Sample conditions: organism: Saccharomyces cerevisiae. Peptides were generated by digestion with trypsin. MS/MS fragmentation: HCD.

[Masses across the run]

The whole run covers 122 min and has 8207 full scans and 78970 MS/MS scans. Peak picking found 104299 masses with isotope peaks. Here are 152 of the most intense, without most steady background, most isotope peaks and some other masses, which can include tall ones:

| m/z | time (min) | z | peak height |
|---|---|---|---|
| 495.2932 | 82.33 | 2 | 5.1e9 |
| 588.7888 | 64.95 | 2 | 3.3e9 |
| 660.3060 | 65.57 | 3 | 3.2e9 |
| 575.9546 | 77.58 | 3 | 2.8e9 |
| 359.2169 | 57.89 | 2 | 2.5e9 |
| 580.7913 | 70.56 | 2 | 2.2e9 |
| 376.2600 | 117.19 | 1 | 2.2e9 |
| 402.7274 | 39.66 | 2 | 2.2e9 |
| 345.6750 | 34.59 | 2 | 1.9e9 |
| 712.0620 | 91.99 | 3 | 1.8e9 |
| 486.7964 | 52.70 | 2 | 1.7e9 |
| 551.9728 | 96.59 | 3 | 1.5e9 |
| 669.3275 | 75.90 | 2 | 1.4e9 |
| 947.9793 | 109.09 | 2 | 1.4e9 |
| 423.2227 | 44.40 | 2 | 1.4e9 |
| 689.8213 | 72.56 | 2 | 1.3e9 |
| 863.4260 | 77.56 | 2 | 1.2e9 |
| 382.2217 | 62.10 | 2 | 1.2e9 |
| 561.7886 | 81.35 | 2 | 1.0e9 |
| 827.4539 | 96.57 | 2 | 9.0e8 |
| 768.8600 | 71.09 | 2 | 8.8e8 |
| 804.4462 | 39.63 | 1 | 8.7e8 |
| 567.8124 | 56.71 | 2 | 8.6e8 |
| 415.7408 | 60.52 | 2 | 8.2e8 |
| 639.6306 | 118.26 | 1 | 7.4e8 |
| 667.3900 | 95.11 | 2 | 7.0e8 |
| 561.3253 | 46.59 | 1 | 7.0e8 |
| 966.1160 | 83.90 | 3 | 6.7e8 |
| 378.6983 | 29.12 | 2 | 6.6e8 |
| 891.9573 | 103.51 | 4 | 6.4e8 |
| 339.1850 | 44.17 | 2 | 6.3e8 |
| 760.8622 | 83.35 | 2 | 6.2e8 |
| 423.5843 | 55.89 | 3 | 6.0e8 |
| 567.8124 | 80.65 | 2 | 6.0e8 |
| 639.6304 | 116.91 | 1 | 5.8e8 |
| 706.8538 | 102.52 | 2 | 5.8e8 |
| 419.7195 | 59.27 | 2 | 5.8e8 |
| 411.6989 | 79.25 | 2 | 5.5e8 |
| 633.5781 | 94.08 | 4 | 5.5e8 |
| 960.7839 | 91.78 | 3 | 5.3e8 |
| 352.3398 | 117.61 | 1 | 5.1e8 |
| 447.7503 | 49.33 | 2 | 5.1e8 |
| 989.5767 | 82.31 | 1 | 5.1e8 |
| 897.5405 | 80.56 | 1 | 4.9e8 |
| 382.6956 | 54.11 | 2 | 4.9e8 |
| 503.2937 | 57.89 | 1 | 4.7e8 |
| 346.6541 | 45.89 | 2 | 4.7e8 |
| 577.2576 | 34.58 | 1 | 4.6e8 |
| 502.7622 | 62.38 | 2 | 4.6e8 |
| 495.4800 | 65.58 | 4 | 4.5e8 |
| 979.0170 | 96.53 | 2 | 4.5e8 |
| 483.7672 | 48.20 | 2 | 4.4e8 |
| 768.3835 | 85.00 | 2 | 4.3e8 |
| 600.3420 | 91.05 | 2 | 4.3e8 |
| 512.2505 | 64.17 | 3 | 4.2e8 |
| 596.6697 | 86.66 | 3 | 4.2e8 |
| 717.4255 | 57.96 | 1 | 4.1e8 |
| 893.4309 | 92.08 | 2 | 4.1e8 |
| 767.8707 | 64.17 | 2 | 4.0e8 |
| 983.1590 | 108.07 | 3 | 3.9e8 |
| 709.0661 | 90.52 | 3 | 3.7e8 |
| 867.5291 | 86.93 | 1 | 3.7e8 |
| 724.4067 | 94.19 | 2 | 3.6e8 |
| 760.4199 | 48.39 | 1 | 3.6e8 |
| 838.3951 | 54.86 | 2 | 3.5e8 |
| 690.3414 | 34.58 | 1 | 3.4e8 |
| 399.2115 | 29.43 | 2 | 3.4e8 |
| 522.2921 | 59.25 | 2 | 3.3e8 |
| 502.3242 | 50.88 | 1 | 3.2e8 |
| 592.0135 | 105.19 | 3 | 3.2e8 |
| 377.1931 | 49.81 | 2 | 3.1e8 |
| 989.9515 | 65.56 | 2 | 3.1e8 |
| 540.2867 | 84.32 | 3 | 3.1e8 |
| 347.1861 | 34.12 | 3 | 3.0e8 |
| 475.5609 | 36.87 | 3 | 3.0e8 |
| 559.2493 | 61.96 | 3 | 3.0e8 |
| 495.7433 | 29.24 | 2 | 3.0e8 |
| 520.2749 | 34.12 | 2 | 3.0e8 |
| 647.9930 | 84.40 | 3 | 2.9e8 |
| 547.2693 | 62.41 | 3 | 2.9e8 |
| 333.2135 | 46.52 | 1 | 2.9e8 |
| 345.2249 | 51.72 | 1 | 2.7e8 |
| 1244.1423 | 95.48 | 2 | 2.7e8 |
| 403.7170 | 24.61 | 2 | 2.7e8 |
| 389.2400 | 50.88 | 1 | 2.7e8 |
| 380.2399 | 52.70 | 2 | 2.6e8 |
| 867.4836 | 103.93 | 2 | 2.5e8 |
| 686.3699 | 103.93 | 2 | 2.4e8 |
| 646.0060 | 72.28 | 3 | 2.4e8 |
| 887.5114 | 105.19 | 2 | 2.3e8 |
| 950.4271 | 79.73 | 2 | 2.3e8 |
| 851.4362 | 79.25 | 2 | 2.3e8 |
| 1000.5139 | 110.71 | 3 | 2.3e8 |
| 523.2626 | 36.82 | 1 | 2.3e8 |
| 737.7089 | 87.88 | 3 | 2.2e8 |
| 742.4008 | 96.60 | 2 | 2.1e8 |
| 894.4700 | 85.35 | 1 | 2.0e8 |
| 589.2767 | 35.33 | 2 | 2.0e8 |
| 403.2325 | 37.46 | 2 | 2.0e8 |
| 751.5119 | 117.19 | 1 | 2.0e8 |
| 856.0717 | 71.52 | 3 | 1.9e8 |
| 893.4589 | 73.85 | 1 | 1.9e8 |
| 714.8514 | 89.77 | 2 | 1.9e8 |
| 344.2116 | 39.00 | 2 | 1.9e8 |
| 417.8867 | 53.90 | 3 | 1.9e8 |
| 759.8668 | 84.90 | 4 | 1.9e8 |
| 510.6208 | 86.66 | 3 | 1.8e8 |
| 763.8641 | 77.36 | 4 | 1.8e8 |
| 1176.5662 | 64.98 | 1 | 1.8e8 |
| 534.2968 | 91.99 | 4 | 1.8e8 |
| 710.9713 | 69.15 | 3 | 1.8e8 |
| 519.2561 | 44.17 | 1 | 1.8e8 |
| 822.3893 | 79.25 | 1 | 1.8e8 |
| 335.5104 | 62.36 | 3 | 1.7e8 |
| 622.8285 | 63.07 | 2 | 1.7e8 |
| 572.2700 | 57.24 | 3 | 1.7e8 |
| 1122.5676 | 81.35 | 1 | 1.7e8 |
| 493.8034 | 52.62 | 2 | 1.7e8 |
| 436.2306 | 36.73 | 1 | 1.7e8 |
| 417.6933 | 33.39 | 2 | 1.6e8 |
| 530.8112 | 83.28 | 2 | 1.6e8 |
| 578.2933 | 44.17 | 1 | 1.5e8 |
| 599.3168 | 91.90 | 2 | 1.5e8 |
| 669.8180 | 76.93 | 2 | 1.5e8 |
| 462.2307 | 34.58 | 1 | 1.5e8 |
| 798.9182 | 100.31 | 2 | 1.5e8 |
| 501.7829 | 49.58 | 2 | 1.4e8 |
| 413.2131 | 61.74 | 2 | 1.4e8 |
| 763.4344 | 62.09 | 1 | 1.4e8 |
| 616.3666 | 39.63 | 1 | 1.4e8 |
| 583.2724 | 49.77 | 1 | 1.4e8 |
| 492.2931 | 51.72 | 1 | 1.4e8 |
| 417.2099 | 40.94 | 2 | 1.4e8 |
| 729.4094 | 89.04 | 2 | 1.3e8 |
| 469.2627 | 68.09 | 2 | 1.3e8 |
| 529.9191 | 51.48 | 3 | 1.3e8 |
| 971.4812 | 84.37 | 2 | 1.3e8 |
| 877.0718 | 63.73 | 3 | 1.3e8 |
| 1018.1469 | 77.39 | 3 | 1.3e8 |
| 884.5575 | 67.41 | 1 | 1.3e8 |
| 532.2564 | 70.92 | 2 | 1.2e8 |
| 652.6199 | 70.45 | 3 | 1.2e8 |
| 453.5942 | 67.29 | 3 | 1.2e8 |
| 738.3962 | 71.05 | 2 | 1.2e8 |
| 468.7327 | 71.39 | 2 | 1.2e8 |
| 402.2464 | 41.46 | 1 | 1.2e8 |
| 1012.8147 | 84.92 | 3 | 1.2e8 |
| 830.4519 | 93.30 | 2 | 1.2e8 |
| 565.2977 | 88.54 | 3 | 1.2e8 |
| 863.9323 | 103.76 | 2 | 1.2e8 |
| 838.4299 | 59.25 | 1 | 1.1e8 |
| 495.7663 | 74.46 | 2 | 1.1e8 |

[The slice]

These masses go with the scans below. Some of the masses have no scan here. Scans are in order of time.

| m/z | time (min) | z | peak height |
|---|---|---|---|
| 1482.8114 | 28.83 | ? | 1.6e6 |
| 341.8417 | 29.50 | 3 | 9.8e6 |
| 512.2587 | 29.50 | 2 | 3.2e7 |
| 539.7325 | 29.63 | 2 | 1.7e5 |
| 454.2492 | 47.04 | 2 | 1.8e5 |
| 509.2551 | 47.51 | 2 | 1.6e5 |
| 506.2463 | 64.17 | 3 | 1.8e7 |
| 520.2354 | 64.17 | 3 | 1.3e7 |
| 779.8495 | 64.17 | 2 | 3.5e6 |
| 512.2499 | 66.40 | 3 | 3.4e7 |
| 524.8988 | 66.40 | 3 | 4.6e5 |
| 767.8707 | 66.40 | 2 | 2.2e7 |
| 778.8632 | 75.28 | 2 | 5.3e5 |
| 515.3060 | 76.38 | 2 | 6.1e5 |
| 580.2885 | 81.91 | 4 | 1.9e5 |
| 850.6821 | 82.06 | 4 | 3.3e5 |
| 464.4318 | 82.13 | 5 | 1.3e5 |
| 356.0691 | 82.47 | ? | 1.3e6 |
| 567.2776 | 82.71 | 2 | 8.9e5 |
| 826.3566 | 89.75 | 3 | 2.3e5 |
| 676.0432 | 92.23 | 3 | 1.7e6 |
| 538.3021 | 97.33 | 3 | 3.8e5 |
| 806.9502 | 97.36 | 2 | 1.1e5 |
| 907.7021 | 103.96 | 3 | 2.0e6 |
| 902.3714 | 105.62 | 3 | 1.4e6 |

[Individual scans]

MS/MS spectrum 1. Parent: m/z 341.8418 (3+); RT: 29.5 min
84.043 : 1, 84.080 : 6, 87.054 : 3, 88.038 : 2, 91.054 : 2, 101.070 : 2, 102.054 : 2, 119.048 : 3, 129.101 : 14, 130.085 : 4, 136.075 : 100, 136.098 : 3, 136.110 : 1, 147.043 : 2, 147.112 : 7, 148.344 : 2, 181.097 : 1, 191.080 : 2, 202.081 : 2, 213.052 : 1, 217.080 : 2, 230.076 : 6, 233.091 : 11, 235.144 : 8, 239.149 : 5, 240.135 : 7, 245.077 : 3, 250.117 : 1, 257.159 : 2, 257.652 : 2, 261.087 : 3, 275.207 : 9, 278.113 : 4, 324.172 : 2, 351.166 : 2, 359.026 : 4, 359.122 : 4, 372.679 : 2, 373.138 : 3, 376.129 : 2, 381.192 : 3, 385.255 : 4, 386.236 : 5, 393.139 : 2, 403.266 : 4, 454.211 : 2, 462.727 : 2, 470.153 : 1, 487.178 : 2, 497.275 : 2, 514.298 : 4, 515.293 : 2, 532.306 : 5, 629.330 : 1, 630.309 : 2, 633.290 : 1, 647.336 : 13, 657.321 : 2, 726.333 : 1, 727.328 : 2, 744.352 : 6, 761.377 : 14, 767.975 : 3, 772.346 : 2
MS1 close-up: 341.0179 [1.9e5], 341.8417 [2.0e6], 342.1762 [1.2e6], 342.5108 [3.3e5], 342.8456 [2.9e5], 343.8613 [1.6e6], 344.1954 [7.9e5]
Best hit: VYNDEQKK, firm
Assignments:
imm(Y) 136.08
y1-H2O 129.10
y6 761.38
y5 647.34
y2 275.21
a2 235.14
y1 147.11
y6-NH3 744.35
imm(K-NH3) 84.08
int. ND 230.08
y4 532.31
y3-NH3 386.24
y4-H2O 514.30
int. NDE 359.12
y1-NH3 130.09
y3 403.27
int. YN 278.11
y3-H2O 385.26
int. DE 245.08
y6++ 381.19
imm(N) 87.05
y6-NH3++ 372.68
y4-H2O++ 257.65
imm(E) 102.05
imm(Q) 101.07
y7++ 462.73
int. QK 257.16
int. NDEQ 487.18
imm(D) 88.04
int. DE-CO 217.08
int. YND 393.14
y5-NH3 630.31
y7-NH3++ 454.21
y5++ 324.17
int. ND-CO 202.08
imm(E-H2O) 84.04
y5-H2O 629.33
int. YN-CO 250.12

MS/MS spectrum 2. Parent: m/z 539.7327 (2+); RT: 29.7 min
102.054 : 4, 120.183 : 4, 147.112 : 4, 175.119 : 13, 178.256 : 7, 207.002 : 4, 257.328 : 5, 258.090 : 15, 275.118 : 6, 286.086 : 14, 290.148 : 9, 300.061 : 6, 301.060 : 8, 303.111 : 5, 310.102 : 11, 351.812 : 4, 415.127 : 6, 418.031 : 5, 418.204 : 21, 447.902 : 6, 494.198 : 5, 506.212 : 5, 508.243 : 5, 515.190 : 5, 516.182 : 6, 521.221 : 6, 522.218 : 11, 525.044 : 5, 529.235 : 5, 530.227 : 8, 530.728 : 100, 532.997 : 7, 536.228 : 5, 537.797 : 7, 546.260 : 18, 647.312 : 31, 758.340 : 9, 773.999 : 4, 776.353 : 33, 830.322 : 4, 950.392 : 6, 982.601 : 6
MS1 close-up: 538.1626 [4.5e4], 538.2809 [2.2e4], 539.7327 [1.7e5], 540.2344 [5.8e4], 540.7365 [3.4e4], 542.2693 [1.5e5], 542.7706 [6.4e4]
Best hit: QC[+71.0371]ETQQDR, good
Assignments:
prec-H2O++ 530.73
y6 776.35
y5 647.31
y3 418.20
y4 546.26
b2-NH3 286.09
y1 175.12
y2 290.15
y6-H2O 758.34
y7 950.39
b4-NH3 516.18
a2 275.12
b3-NH3 415.13
y4-NH3 529.24
b4-H2O 515.19
b2 303.11
imm(E) 102.05

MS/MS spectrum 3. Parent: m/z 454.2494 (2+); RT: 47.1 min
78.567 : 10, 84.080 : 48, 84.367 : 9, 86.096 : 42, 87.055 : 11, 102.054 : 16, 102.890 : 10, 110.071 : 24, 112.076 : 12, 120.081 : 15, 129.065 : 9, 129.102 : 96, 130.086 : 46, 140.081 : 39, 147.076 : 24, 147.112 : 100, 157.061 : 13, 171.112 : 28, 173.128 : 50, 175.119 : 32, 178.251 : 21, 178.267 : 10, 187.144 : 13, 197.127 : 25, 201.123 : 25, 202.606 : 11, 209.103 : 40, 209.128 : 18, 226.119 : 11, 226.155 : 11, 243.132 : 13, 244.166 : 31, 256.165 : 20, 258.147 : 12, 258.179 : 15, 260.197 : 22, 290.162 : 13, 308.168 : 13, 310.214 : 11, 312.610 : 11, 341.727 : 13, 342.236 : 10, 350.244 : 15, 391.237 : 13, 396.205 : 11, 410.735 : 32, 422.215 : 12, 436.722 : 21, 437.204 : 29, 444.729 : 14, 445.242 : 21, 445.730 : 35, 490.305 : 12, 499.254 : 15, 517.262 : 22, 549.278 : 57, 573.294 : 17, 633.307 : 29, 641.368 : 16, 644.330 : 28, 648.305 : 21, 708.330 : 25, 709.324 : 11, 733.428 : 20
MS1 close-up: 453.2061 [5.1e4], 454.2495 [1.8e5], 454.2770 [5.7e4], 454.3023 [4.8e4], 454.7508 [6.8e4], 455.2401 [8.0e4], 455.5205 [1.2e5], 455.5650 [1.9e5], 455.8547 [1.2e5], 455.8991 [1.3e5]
Best hit: SSDKVMLK, firm
Assignments:
y1 147.11
y1-H2O 129.10
imm(K-NH3) 84.08
y1-NH3 130.09
imm(L/I) 86.10
prec-NH3++ 445.73
y7++ 410.74
a2 147.08
b5 517.26
y2 260.20
prec-H2O++ 445.24
b6 648.31
y6 733.43
b5-H2O 499.25
y3 391.24
b2-H2O 157.06
y4 490.31

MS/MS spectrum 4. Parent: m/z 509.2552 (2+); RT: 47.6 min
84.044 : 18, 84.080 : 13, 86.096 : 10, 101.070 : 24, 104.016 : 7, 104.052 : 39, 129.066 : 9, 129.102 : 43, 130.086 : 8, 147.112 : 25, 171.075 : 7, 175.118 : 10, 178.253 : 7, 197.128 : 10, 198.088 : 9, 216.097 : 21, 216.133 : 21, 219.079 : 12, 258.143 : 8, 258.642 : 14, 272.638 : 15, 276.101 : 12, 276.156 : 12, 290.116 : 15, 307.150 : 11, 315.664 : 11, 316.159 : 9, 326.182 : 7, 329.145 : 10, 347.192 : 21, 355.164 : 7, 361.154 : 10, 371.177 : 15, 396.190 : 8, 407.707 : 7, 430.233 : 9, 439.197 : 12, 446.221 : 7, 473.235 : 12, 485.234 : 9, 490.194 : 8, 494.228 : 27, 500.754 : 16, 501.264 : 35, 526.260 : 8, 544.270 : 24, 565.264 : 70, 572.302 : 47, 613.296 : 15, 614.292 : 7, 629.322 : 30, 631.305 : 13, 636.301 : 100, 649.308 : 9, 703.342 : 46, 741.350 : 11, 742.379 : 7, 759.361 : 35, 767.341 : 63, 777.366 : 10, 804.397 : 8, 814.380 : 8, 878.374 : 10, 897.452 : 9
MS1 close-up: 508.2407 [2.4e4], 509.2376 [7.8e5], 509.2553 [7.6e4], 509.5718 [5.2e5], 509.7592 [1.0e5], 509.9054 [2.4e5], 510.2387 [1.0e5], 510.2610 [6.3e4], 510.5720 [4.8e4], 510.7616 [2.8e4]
Best hit: M(+15.99)AAVQAPGEK, firm
Assignments:
y1-H2O 129.10
imm(M) 104.05
y5 501.26
y6 629.32
y1 147.11
imm(Q) 101.07
imm(E-H2O) 84.04
b3 290.12
b4-H2O 371.18
imm(K-NH3) 84.08
y2 276.16
b2 219.08
y4 430.23
y2-H2O 258.14
y1-NH3 130.09

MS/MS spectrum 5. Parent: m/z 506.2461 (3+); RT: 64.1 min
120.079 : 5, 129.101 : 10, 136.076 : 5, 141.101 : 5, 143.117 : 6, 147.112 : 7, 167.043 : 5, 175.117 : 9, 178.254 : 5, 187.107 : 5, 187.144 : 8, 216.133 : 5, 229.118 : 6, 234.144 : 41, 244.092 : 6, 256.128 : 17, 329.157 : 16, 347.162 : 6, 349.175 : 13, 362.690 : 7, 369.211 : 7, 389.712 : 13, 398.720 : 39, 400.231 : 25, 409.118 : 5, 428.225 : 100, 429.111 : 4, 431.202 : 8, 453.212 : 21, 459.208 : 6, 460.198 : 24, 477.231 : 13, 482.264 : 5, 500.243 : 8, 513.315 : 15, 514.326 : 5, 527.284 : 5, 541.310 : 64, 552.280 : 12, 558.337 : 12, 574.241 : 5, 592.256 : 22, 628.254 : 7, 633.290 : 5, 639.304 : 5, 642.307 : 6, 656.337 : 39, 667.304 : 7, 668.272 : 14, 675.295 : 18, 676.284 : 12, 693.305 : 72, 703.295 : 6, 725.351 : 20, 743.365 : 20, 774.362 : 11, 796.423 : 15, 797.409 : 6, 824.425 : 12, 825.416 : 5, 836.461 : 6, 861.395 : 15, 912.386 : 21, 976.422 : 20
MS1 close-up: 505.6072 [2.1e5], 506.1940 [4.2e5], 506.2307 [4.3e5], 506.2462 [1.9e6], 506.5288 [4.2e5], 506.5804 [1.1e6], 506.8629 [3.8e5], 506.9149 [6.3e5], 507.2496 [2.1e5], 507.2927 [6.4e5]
Best hit: RDGVLDSVT(-18.01)DQDSK, speculative; or RDGVLDS(-18.01)VTDQDSK, speculative
These differ only in where the modification sits.
Assignments for the first candidate:
b4 428.23
b5 541.31
y2 234.14
b6 656.34
a4 400.23
y4-NH3 460.20
y5 592.26
y9 976.42
b7-H2O 725.35
b7 743.37
y6 675.30
b3 329.16
a5 513.32
y8 861.40
y4 477.23
y3 349.18
b8-H2O 824.43
y7 774.36
y1-H2O 129.10
prec-H2O+++ 500.24
y8++ 431.20
y1 147.11
int. LD 229.12
int. DQ 244.09
b6-NH3 639.30
b8-NH3 825.42
int. SV 187.11
y2-H2O 216.13
b12-H2O++ 633.29
y5-H2O 574.24

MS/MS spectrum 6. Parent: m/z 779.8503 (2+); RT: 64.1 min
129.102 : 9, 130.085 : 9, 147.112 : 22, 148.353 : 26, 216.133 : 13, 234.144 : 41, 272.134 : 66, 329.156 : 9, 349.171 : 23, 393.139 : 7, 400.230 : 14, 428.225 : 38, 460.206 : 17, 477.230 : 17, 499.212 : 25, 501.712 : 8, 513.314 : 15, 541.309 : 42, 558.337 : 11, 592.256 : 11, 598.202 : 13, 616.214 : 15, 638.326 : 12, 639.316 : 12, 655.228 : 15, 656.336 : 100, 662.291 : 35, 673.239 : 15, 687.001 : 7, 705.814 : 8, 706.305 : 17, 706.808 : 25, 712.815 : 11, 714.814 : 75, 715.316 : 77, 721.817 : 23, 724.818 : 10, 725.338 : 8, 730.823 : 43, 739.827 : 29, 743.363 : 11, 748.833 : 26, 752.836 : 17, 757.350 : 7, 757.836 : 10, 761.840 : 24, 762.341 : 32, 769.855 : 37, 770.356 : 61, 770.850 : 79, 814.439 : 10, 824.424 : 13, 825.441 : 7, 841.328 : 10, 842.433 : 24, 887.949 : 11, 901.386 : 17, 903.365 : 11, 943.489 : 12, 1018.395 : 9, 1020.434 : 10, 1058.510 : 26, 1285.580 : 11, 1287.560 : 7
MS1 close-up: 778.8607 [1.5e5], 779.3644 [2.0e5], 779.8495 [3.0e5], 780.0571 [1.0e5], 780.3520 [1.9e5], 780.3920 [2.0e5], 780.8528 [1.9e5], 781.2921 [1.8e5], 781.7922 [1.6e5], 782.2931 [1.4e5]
Best hit: RDGVLDSVTDQDSK plus an aluminium ion in place of three protons (+23.958 Da), site not determined, good
Assignments:
b6 656.34
prec-H2O++ 770.85
b2 272.13
b5 541.31
y2 234.14
b4 428.23
b10 1058.51
b8 842.43
y1 147.11
a5 513.31
y5 616.21
a4 400.23
y5-H2O 598.20
b8-H2O 824.42
y2-H2O 216.13
b9 943.49
b6-H2O 638.33
b6-NH3 639.32
y8 903.37
b7 743.36
a8 814.44
b3 329.16
y1-H2O 129.10
y1-NH3 130.09
y9 1018.40
y12 1287.56

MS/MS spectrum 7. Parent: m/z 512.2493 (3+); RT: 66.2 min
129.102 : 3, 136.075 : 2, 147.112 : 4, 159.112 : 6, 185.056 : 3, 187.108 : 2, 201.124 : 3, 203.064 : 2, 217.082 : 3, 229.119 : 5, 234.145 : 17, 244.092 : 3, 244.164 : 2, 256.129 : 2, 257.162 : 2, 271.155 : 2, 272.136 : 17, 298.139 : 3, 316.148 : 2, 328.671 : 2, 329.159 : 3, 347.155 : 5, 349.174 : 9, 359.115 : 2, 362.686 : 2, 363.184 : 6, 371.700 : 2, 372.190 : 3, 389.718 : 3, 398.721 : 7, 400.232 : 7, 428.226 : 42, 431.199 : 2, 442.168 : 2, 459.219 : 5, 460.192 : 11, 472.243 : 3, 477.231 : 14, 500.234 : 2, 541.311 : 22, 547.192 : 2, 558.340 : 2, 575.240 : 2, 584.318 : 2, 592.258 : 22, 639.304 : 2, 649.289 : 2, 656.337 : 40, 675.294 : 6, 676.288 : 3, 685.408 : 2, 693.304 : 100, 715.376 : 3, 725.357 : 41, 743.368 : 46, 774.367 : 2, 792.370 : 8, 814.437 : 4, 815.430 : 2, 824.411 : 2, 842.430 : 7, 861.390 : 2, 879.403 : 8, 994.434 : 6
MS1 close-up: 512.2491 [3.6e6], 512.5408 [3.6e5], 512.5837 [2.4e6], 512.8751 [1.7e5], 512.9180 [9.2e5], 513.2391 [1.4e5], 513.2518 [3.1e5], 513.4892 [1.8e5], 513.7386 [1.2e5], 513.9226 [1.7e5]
Relative to scan 6, the neutral mass is about 23.96 Da lighter. The peaks in common include that scan's b3, b4, b5, b6, b7, b8, y1 and y2. Moved by the same mass: that scan's y5 to 592.26, y8 to 879.40, y9 to 994.43.
Best hit: RDGVLDSVTDQDSK, firm
Assignments:
y6 693.30
b7 743.37
b4 428.23
b7-H2O 725.36
b6 656.34
y5 592.26
b5 541.31
y2 234.15
b2 272.14
y4 477.23
y3 349.17
y8 879.40
y7 792.37
a4 400.23
b8 842.43
int. SV-CO 159.11
y6-H2O 675.29
y9 994.43
b7-H2O++ 363.18
y6++ 347.16
y4-H2O 459.22
int. LD 229.12
a8 814.44
y1 147.11
b3 329.16
y6-NH3 676.29
int. TD 217.08
b9++ 472.24
int. LDS-H2O 298.14
int. VT 201.12
b7++ 372.19
y1-H2O 129.10
int. DQ 244.09
a7 715.38
y8-H2O++ 431.20
b8-H2O 824.41
int. SV 187.11
b6-NH3 639.30
y8-H2O 861.39
y7-H2O 774.37
b5++ 271.16
y5-NH3 575.24
b6++ 328.67
int. LDS 316.15

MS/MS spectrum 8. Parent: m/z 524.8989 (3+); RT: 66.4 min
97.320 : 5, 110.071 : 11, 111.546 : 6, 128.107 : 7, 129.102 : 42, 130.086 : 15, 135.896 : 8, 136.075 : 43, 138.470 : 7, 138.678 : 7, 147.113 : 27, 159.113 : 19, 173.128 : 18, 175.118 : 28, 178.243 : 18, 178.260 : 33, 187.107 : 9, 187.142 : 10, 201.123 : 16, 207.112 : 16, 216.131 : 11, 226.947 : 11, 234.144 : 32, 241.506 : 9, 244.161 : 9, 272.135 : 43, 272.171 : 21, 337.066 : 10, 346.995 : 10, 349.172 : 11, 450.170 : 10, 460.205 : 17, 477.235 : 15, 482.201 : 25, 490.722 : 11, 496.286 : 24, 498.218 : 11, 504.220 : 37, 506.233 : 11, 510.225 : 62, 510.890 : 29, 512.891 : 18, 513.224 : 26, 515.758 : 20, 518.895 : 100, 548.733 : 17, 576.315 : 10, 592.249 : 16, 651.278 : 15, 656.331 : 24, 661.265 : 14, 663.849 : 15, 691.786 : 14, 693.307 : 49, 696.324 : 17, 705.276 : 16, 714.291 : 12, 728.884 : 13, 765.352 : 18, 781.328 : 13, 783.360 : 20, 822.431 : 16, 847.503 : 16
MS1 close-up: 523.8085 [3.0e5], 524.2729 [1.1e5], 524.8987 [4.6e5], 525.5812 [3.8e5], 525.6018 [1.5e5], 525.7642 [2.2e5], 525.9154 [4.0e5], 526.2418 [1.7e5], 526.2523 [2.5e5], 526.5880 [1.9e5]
Against scan 7, the neutral mass is about 37.95 Da heavier. Recurring here: that scan's b2, y1, y2, y3, y4, y5 and y6.
Best hit: RDGVLDSVTDQDSK, carrying a calcium ion in place of two protons (+37.947 Da) at an undetermined site, good
Assignments:
prec-H2O+++ 518.90
y6 693.31
b2 272.14
y1-H2O 129.10
y2 234.14
y1 147.11
y4-NH3 460.21
b10++ 548.73
y5 592.25
b13-NH3++ 705.28
y1-NH3 130.09
y4 477.24
y12++ 651.28
b12-H2O++ 661.27
y3 349.17
y2-H2O 216.13

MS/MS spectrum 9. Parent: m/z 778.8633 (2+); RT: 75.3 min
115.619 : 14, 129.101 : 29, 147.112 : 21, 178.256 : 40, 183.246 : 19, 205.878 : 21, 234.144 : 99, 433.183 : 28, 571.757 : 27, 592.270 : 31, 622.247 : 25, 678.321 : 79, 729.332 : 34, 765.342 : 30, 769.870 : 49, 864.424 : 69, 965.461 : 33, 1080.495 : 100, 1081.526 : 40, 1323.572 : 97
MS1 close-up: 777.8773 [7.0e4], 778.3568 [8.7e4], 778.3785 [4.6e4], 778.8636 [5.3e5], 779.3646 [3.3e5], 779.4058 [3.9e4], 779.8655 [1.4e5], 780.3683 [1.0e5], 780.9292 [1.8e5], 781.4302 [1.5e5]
Against scan 7, this peptide measures about 21.99 Da heavier. The peaks in common include that scan's y1 and y2. Shifted by that mass: scan 7's b6 to 678.32, b7 to 765.34, b8 to 864.42.
Best hit: RDGVLDSVTDQDSK + a sodium ion in place of a proton (+21.982 Da) (site open), good
Assignments:
b10 1080.50
y2 234.14
b12 1323.57
b6 678.32
b8 864.42
b9 965.46
b7 765.34
y1-H2O 129.10
b4-NH3 433.18
y1 147.11

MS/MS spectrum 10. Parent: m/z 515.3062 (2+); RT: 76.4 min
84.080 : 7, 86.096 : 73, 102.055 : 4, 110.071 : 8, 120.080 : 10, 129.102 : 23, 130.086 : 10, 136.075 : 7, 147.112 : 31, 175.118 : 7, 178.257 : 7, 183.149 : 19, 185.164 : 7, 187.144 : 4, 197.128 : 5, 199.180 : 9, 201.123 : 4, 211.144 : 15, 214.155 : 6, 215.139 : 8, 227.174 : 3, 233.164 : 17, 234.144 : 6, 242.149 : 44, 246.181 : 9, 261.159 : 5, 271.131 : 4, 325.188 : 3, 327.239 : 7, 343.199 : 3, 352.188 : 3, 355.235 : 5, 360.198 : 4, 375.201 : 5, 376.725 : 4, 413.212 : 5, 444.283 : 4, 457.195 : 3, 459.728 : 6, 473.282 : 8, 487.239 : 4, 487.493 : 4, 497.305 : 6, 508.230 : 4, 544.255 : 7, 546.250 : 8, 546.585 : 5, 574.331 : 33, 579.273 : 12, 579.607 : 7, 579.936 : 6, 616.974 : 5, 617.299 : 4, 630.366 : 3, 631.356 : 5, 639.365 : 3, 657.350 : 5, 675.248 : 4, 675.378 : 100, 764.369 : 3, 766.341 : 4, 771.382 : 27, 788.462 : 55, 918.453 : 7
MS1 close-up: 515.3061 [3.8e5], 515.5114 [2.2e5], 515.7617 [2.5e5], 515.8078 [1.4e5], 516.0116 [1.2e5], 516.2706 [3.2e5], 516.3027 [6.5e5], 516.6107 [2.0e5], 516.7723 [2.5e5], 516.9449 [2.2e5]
Best hit: AGIITTLNAR, firm
Assignments:
y6 675.38
imm(L/I) 86.10
y7 788.46
b3 242.15
y5 574.33
int. II-CO 199.18
y4 473.28
int. IT 215.14
y1 175.12
a4 327.24
a3 214.16
b4 355.24
int. IT-H2O 197.13
y3 360.20
int. IT-CO 187.14
int. II 227.17
Apparently also in the isolation window: LFNIMHEK/2 at m/z 516.27, with y1 147.11, b2 261.16, b3 375.20, y3 413.21, y4 544.26, y6 771.38, y7 918.45

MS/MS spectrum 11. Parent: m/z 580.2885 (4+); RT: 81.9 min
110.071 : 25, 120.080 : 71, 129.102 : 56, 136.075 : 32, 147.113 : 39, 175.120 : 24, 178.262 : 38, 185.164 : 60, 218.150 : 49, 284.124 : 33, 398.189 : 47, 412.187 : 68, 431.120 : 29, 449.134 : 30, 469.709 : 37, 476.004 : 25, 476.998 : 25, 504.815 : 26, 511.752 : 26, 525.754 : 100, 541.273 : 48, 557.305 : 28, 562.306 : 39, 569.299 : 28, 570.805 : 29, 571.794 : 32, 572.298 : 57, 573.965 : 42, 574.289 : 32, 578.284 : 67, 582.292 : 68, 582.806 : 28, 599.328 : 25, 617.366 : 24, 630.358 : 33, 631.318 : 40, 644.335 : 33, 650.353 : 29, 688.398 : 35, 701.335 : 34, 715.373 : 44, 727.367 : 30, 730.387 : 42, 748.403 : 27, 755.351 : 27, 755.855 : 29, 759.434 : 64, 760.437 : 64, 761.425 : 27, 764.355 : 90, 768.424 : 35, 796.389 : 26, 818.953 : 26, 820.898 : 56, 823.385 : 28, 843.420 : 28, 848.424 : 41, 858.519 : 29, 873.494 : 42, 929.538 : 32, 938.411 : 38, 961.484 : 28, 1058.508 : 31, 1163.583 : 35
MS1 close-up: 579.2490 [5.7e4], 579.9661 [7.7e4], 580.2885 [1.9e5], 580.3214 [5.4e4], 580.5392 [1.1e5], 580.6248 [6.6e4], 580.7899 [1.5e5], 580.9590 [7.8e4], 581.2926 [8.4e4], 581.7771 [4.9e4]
Best hit: IRDDEGHLNLPPSFWHADAK, good
Assignments:
b9++ 525.75
imm(F) 120.08
b10++ 582.29
b7++ 412.19
y10++ 578.28
y1-H2O 129.10
y2 218.15
y5 541.27
y1 147.11
b10 1163.58
y9 1058.51
b7 823.39
y13++ 748.40
b14++ 796.39
imm(H) 110.07

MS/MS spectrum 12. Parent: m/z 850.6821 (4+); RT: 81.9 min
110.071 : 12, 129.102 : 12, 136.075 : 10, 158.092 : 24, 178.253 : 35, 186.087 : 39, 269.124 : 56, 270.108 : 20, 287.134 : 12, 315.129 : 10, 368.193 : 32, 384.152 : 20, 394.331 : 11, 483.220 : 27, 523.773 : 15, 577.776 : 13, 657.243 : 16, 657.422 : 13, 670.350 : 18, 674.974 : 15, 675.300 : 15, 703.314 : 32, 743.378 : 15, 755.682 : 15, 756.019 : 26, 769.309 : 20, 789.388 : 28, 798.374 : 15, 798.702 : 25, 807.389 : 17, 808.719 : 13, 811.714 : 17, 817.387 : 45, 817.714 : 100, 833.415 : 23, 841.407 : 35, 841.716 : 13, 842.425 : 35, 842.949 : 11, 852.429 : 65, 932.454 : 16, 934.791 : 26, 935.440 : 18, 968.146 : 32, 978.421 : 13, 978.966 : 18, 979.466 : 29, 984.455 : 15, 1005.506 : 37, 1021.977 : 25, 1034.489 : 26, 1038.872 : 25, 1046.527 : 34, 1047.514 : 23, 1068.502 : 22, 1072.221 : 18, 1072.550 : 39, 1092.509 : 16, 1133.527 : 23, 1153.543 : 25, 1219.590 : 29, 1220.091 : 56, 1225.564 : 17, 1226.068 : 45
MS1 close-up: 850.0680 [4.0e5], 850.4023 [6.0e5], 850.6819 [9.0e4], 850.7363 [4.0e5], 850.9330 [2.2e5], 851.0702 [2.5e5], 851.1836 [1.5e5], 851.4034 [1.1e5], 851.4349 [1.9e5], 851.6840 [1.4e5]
Best hit: NATVIVLNHPGQISAGYSPVLDC[+71.0371]HTAHIAC[+71.0371]R, good
Assignments:
y22++ iso1 1220.09
b3-H2O 269.12
b2 186.09
y29+++ iso1 1072.55
y27+++ 1005.51
y7 842.43
b4-H2O 368.19
y22++ 1219.59
y13++ 789.39
y25+++ 934.79
y9 1153.54
y18++ 1021.98
a2 158.09
y20-H2O++ 1133.53
b3-NH3 270.11
y5 670.35
y29+++ 1072.22
b3 287.13
imm(H) 110.07
imm(Y) 136.08

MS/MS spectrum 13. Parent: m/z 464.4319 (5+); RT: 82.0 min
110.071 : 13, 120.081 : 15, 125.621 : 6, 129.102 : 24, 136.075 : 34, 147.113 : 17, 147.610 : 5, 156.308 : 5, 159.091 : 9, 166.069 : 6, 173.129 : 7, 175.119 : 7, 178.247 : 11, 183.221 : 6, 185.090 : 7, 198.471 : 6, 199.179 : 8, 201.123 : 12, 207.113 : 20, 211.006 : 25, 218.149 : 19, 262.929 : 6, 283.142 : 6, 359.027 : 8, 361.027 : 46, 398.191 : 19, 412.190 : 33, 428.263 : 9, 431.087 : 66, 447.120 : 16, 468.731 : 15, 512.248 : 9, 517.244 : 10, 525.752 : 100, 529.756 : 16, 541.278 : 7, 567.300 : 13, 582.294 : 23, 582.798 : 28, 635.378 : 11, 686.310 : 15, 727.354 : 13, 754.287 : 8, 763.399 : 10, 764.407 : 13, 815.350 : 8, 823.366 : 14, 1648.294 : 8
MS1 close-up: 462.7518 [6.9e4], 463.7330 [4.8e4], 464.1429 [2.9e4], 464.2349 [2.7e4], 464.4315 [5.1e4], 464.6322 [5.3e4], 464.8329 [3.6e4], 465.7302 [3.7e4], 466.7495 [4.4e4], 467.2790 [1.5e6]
Same neutral mass as scan 11, in a different charge state and at about the same time. Recurring here: that scan's b7, b7++, b9++, b10++, y1, y2 and y5.
Best hit: IRDDEGHLNLPPSFWHADAK, firm
Assignments:
b9++ 525.75
b7++ 412.19
b10++ iso1 582.80
y1-H2O 129.10
b10++ 582.29
y2 218.15
y1 147.11
y9++ 529.76
imm(F) 120.08
b6 686.31
b8++ 468.73
b7 823.37
imm(H) 110.07
y6 727.35
y2-NH3 201.12
b9-NH3++ 517.24
imm(W) 159.09
y5 541.28

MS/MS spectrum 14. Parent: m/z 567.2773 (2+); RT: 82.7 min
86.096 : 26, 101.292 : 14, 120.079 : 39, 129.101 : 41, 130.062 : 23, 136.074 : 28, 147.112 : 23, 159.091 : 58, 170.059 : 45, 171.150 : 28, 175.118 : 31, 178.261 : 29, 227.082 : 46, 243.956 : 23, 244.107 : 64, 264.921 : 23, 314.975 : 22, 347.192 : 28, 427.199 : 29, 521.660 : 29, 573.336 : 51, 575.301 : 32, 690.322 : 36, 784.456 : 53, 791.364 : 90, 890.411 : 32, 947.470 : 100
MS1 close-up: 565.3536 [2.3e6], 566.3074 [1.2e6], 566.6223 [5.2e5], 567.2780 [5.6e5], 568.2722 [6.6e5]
Best hit: WGVTDLDEAK, firm
Assignments:
y9 947.47
y7 791.36
b2 244.11
imm(W) 159.09
y1-H2O 129.10
y6 690.32
y5 575.30
y3 347.19
imm(L/I) 86.10
y1 147.11

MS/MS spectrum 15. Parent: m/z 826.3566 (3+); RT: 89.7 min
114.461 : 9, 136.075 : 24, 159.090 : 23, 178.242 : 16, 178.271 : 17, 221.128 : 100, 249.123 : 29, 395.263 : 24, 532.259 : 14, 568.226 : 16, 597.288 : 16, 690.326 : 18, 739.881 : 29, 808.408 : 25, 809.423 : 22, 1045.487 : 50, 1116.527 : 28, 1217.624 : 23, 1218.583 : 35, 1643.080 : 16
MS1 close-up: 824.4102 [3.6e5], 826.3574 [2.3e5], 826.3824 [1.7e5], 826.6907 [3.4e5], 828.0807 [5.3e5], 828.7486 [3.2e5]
Best hit: TFYDGDDPYWTAPDVHYDATK, tentative
Assignments:
a2 221.13
y9 1045.49
b2 249.12
y10 1116.53
imm(Y) 136.08
imm(W) 159.09
y5 597.29

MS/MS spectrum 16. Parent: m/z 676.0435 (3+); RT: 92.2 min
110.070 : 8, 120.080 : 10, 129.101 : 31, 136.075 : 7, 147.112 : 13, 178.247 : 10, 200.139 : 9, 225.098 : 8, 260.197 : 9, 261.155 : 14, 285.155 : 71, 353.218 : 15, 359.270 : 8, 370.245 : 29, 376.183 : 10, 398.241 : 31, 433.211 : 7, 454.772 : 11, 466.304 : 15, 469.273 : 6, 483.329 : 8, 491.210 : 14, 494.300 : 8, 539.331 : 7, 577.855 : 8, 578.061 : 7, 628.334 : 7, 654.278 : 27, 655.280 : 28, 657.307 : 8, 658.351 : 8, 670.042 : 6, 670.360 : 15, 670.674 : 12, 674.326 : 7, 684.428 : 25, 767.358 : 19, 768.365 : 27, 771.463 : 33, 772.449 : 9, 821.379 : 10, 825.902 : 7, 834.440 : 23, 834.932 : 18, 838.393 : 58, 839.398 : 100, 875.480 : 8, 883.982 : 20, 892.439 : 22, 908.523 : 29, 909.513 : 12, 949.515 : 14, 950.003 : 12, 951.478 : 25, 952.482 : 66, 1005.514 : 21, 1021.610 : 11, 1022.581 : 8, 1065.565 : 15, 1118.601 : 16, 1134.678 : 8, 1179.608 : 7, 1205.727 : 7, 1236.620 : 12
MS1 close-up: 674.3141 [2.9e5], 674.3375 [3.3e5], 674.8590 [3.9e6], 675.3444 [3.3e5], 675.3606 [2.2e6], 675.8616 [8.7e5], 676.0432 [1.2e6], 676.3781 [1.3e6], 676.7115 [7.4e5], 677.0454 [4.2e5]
Best hit: KMTAQNFAIIHSPIDVLK, firm
Assignments:
y7 771.46
y1-H2O 129.10
y8 908.52
y6 684.43
b15++ 834.44
b8 892.44
b9 1005.51
b16++ 883.98
b10 1118.60
prec-NH3+++ 670.36
y17++ 949.52
y1 147.11
y9 1021.61
y8++ 454.77
imm(F) 120.08
y2 260.20
imm(H) 110.07
b6-NH3 657.31
y10 1134.68
y16-NH3++ 875.48
y3 359.27
y11 1205.73
b6 674.33
b11++ 628.33
prec-H2O+++ 670.04

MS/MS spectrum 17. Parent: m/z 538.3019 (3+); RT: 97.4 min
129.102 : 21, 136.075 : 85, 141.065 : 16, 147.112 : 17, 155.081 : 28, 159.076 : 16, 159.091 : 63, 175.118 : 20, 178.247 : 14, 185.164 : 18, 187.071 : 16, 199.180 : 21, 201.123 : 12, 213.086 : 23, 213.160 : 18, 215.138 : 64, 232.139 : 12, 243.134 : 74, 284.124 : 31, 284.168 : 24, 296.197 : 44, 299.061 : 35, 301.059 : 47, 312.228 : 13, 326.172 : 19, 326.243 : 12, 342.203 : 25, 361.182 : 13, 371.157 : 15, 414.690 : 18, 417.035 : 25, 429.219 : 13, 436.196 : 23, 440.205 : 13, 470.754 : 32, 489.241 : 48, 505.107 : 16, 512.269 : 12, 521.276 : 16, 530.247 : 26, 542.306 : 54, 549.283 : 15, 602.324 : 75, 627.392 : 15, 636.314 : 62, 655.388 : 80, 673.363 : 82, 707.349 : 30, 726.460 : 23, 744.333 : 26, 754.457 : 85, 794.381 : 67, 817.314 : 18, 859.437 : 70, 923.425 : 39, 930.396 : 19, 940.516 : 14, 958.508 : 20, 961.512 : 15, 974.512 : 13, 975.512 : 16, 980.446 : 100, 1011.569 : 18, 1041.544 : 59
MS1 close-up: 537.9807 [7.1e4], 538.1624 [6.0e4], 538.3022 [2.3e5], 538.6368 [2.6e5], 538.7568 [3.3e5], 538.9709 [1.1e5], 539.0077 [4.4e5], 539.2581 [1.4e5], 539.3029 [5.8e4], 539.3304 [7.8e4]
Best hit: RGQSLIVWAIQEGR, firm
Assignments:
b7 754.46
y6 673.36
b6 655.39
y5 602.32
y7 859.44
imm(W) 159.09
b5 542.31
y4 489.24
y8-H2O++ 470.75
a7 726.46
y1 175.12
y8 958.51
b9 1011.57
a6 627.39
b4 429.22
y3 361.18
int. LIV 326.24
y2 232.14

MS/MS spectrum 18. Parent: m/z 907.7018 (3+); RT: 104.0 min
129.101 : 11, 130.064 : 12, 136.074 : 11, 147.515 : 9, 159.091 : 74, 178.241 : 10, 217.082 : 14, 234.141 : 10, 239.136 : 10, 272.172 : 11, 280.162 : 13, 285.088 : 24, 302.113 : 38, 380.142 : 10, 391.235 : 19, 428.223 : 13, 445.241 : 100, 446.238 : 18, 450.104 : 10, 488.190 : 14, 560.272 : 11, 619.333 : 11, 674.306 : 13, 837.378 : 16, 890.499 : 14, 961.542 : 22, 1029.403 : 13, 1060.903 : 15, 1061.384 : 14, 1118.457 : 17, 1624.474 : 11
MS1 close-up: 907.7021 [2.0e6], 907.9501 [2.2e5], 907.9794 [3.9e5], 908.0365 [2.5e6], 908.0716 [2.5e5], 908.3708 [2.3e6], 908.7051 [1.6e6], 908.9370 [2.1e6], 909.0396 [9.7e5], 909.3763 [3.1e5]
Best hit: WDWLDEFDKEDEEM(+15.99)YNDPNSK, good
Assignments:
y4 445.24
imm(W) 159.09
b2 302.11
y7 837.38
y17++ 1060.90
b3 488.19
y6 674.31
y4-NH3 428.22
y5 560.27
y1-H2O 129.10
imm(Y) 136.07
y2 234.14

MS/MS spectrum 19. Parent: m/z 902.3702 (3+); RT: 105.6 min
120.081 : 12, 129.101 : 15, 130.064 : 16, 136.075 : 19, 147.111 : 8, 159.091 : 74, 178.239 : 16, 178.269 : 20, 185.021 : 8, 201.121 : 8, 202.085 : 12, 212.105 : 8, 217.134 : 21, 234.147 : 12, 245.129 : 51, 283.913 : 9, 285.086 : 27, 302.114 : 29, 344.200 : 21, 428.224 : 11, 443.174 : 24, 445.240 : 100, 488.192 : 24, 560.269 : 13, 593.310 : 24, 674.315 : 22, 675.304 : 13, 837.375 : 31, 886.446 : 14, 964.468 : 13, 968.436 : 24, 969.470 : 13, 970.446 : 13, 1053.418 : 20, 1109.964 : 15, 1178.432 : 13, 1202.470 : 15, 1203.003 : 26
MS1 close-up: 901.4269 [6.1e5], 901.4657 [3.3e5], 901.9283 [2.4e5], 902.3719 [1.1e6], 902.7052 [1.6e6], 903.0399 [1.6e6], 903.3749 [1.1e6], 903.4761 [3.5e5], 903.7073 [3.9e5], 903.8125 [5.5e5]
Relative to scan 18, the neutral mass is about 15.99 Da lighter. Shared peaks include that scan's b2, b3, y2, y4, y5, y6 and y7.
Best hit: WDWLDEFDKEDEEMYNDPNSK, good
Assignments:
y4 445.24
imm(W) 159.09
y7 837.38
b2 302.11
b3 488.19
y6 674.32
imm(Y) 136.08
y1-H2O 129.10
y5 560.27
y2 234.15
imm(F) 120.08
int. PN 212.11
y1 147.11

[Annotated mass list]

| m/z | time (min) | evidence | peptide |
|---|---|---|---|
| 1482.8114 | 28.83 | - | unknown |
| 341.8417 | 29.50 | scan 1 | VYNDEQKK |
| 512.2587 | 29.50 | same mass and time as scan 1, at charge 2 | VYNDEQKK |
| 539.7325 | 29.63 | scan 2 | QC[+71.0371]ETQQDR |
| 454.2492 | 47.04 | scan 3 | SSDKVMLK |
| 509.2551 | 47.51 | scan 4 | M(+15.99)AAVQAPGEK |
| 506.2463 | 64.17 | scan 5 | RDGVLDSVT(-18.01)DQDSK (only a guess) |
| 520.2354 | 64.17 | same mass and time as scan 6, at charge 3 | RDGVLDSVTDQDSK plus an aluminium ion in place of three protons (+23.958 Da), site not determined |
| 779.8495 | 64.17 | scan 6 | RDGVLDSVTDQDSK plus an aluminium ion in place of three protons (+23.958 Da), site not determined |
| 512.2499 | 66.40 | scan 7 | RDGVLDSVTDQDSK |
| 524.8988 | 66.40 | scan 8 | RDGVLDSVTDQDSK with a calcium ion in place of two protons (+37.947 Da) (unlocalised) |
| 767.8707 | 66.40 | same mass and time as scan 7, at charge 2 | RDGVLDSVTDQDSK |
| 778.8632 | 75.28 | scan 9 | RDGVLDSVTDQDSK with a sodium ion in place of a proton (+21.982 Da); the site is not settled |
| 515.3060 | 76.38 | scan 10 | AGIITTLNAR |
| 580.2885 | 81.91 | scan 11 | IRDDEGHLNLPPSFWHADAK |
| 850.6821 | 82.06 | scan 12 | NATVIVLNHPGQISAGYSPVLDC[+71.0371]HTAHIAC[+71.0371]R |
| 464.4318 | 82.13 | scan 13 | IRDDEGHLNLPPSFWHADAK |
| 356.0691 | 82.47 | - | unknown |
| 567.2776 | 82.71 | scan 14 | WGVTDLDEAK |
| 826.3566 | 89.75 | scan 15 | TFYDGDDPYWTAPDVHYDATK (uncertain) |
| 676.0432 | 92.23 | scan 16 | KMTAQNFAIIHSPIDVLK |
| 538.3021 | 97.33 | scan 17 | RGQSLIVWAIQEGR |
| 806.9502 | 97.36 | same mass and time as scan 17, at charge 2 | RGQSLIVWAIQEGR |
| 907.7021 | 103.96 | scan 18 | WDWLDEFDKEDEEM(+15.99)YNDPNSK |
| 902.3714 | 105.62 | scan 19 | WDWLDEFDKEDEEMYNDPNSK |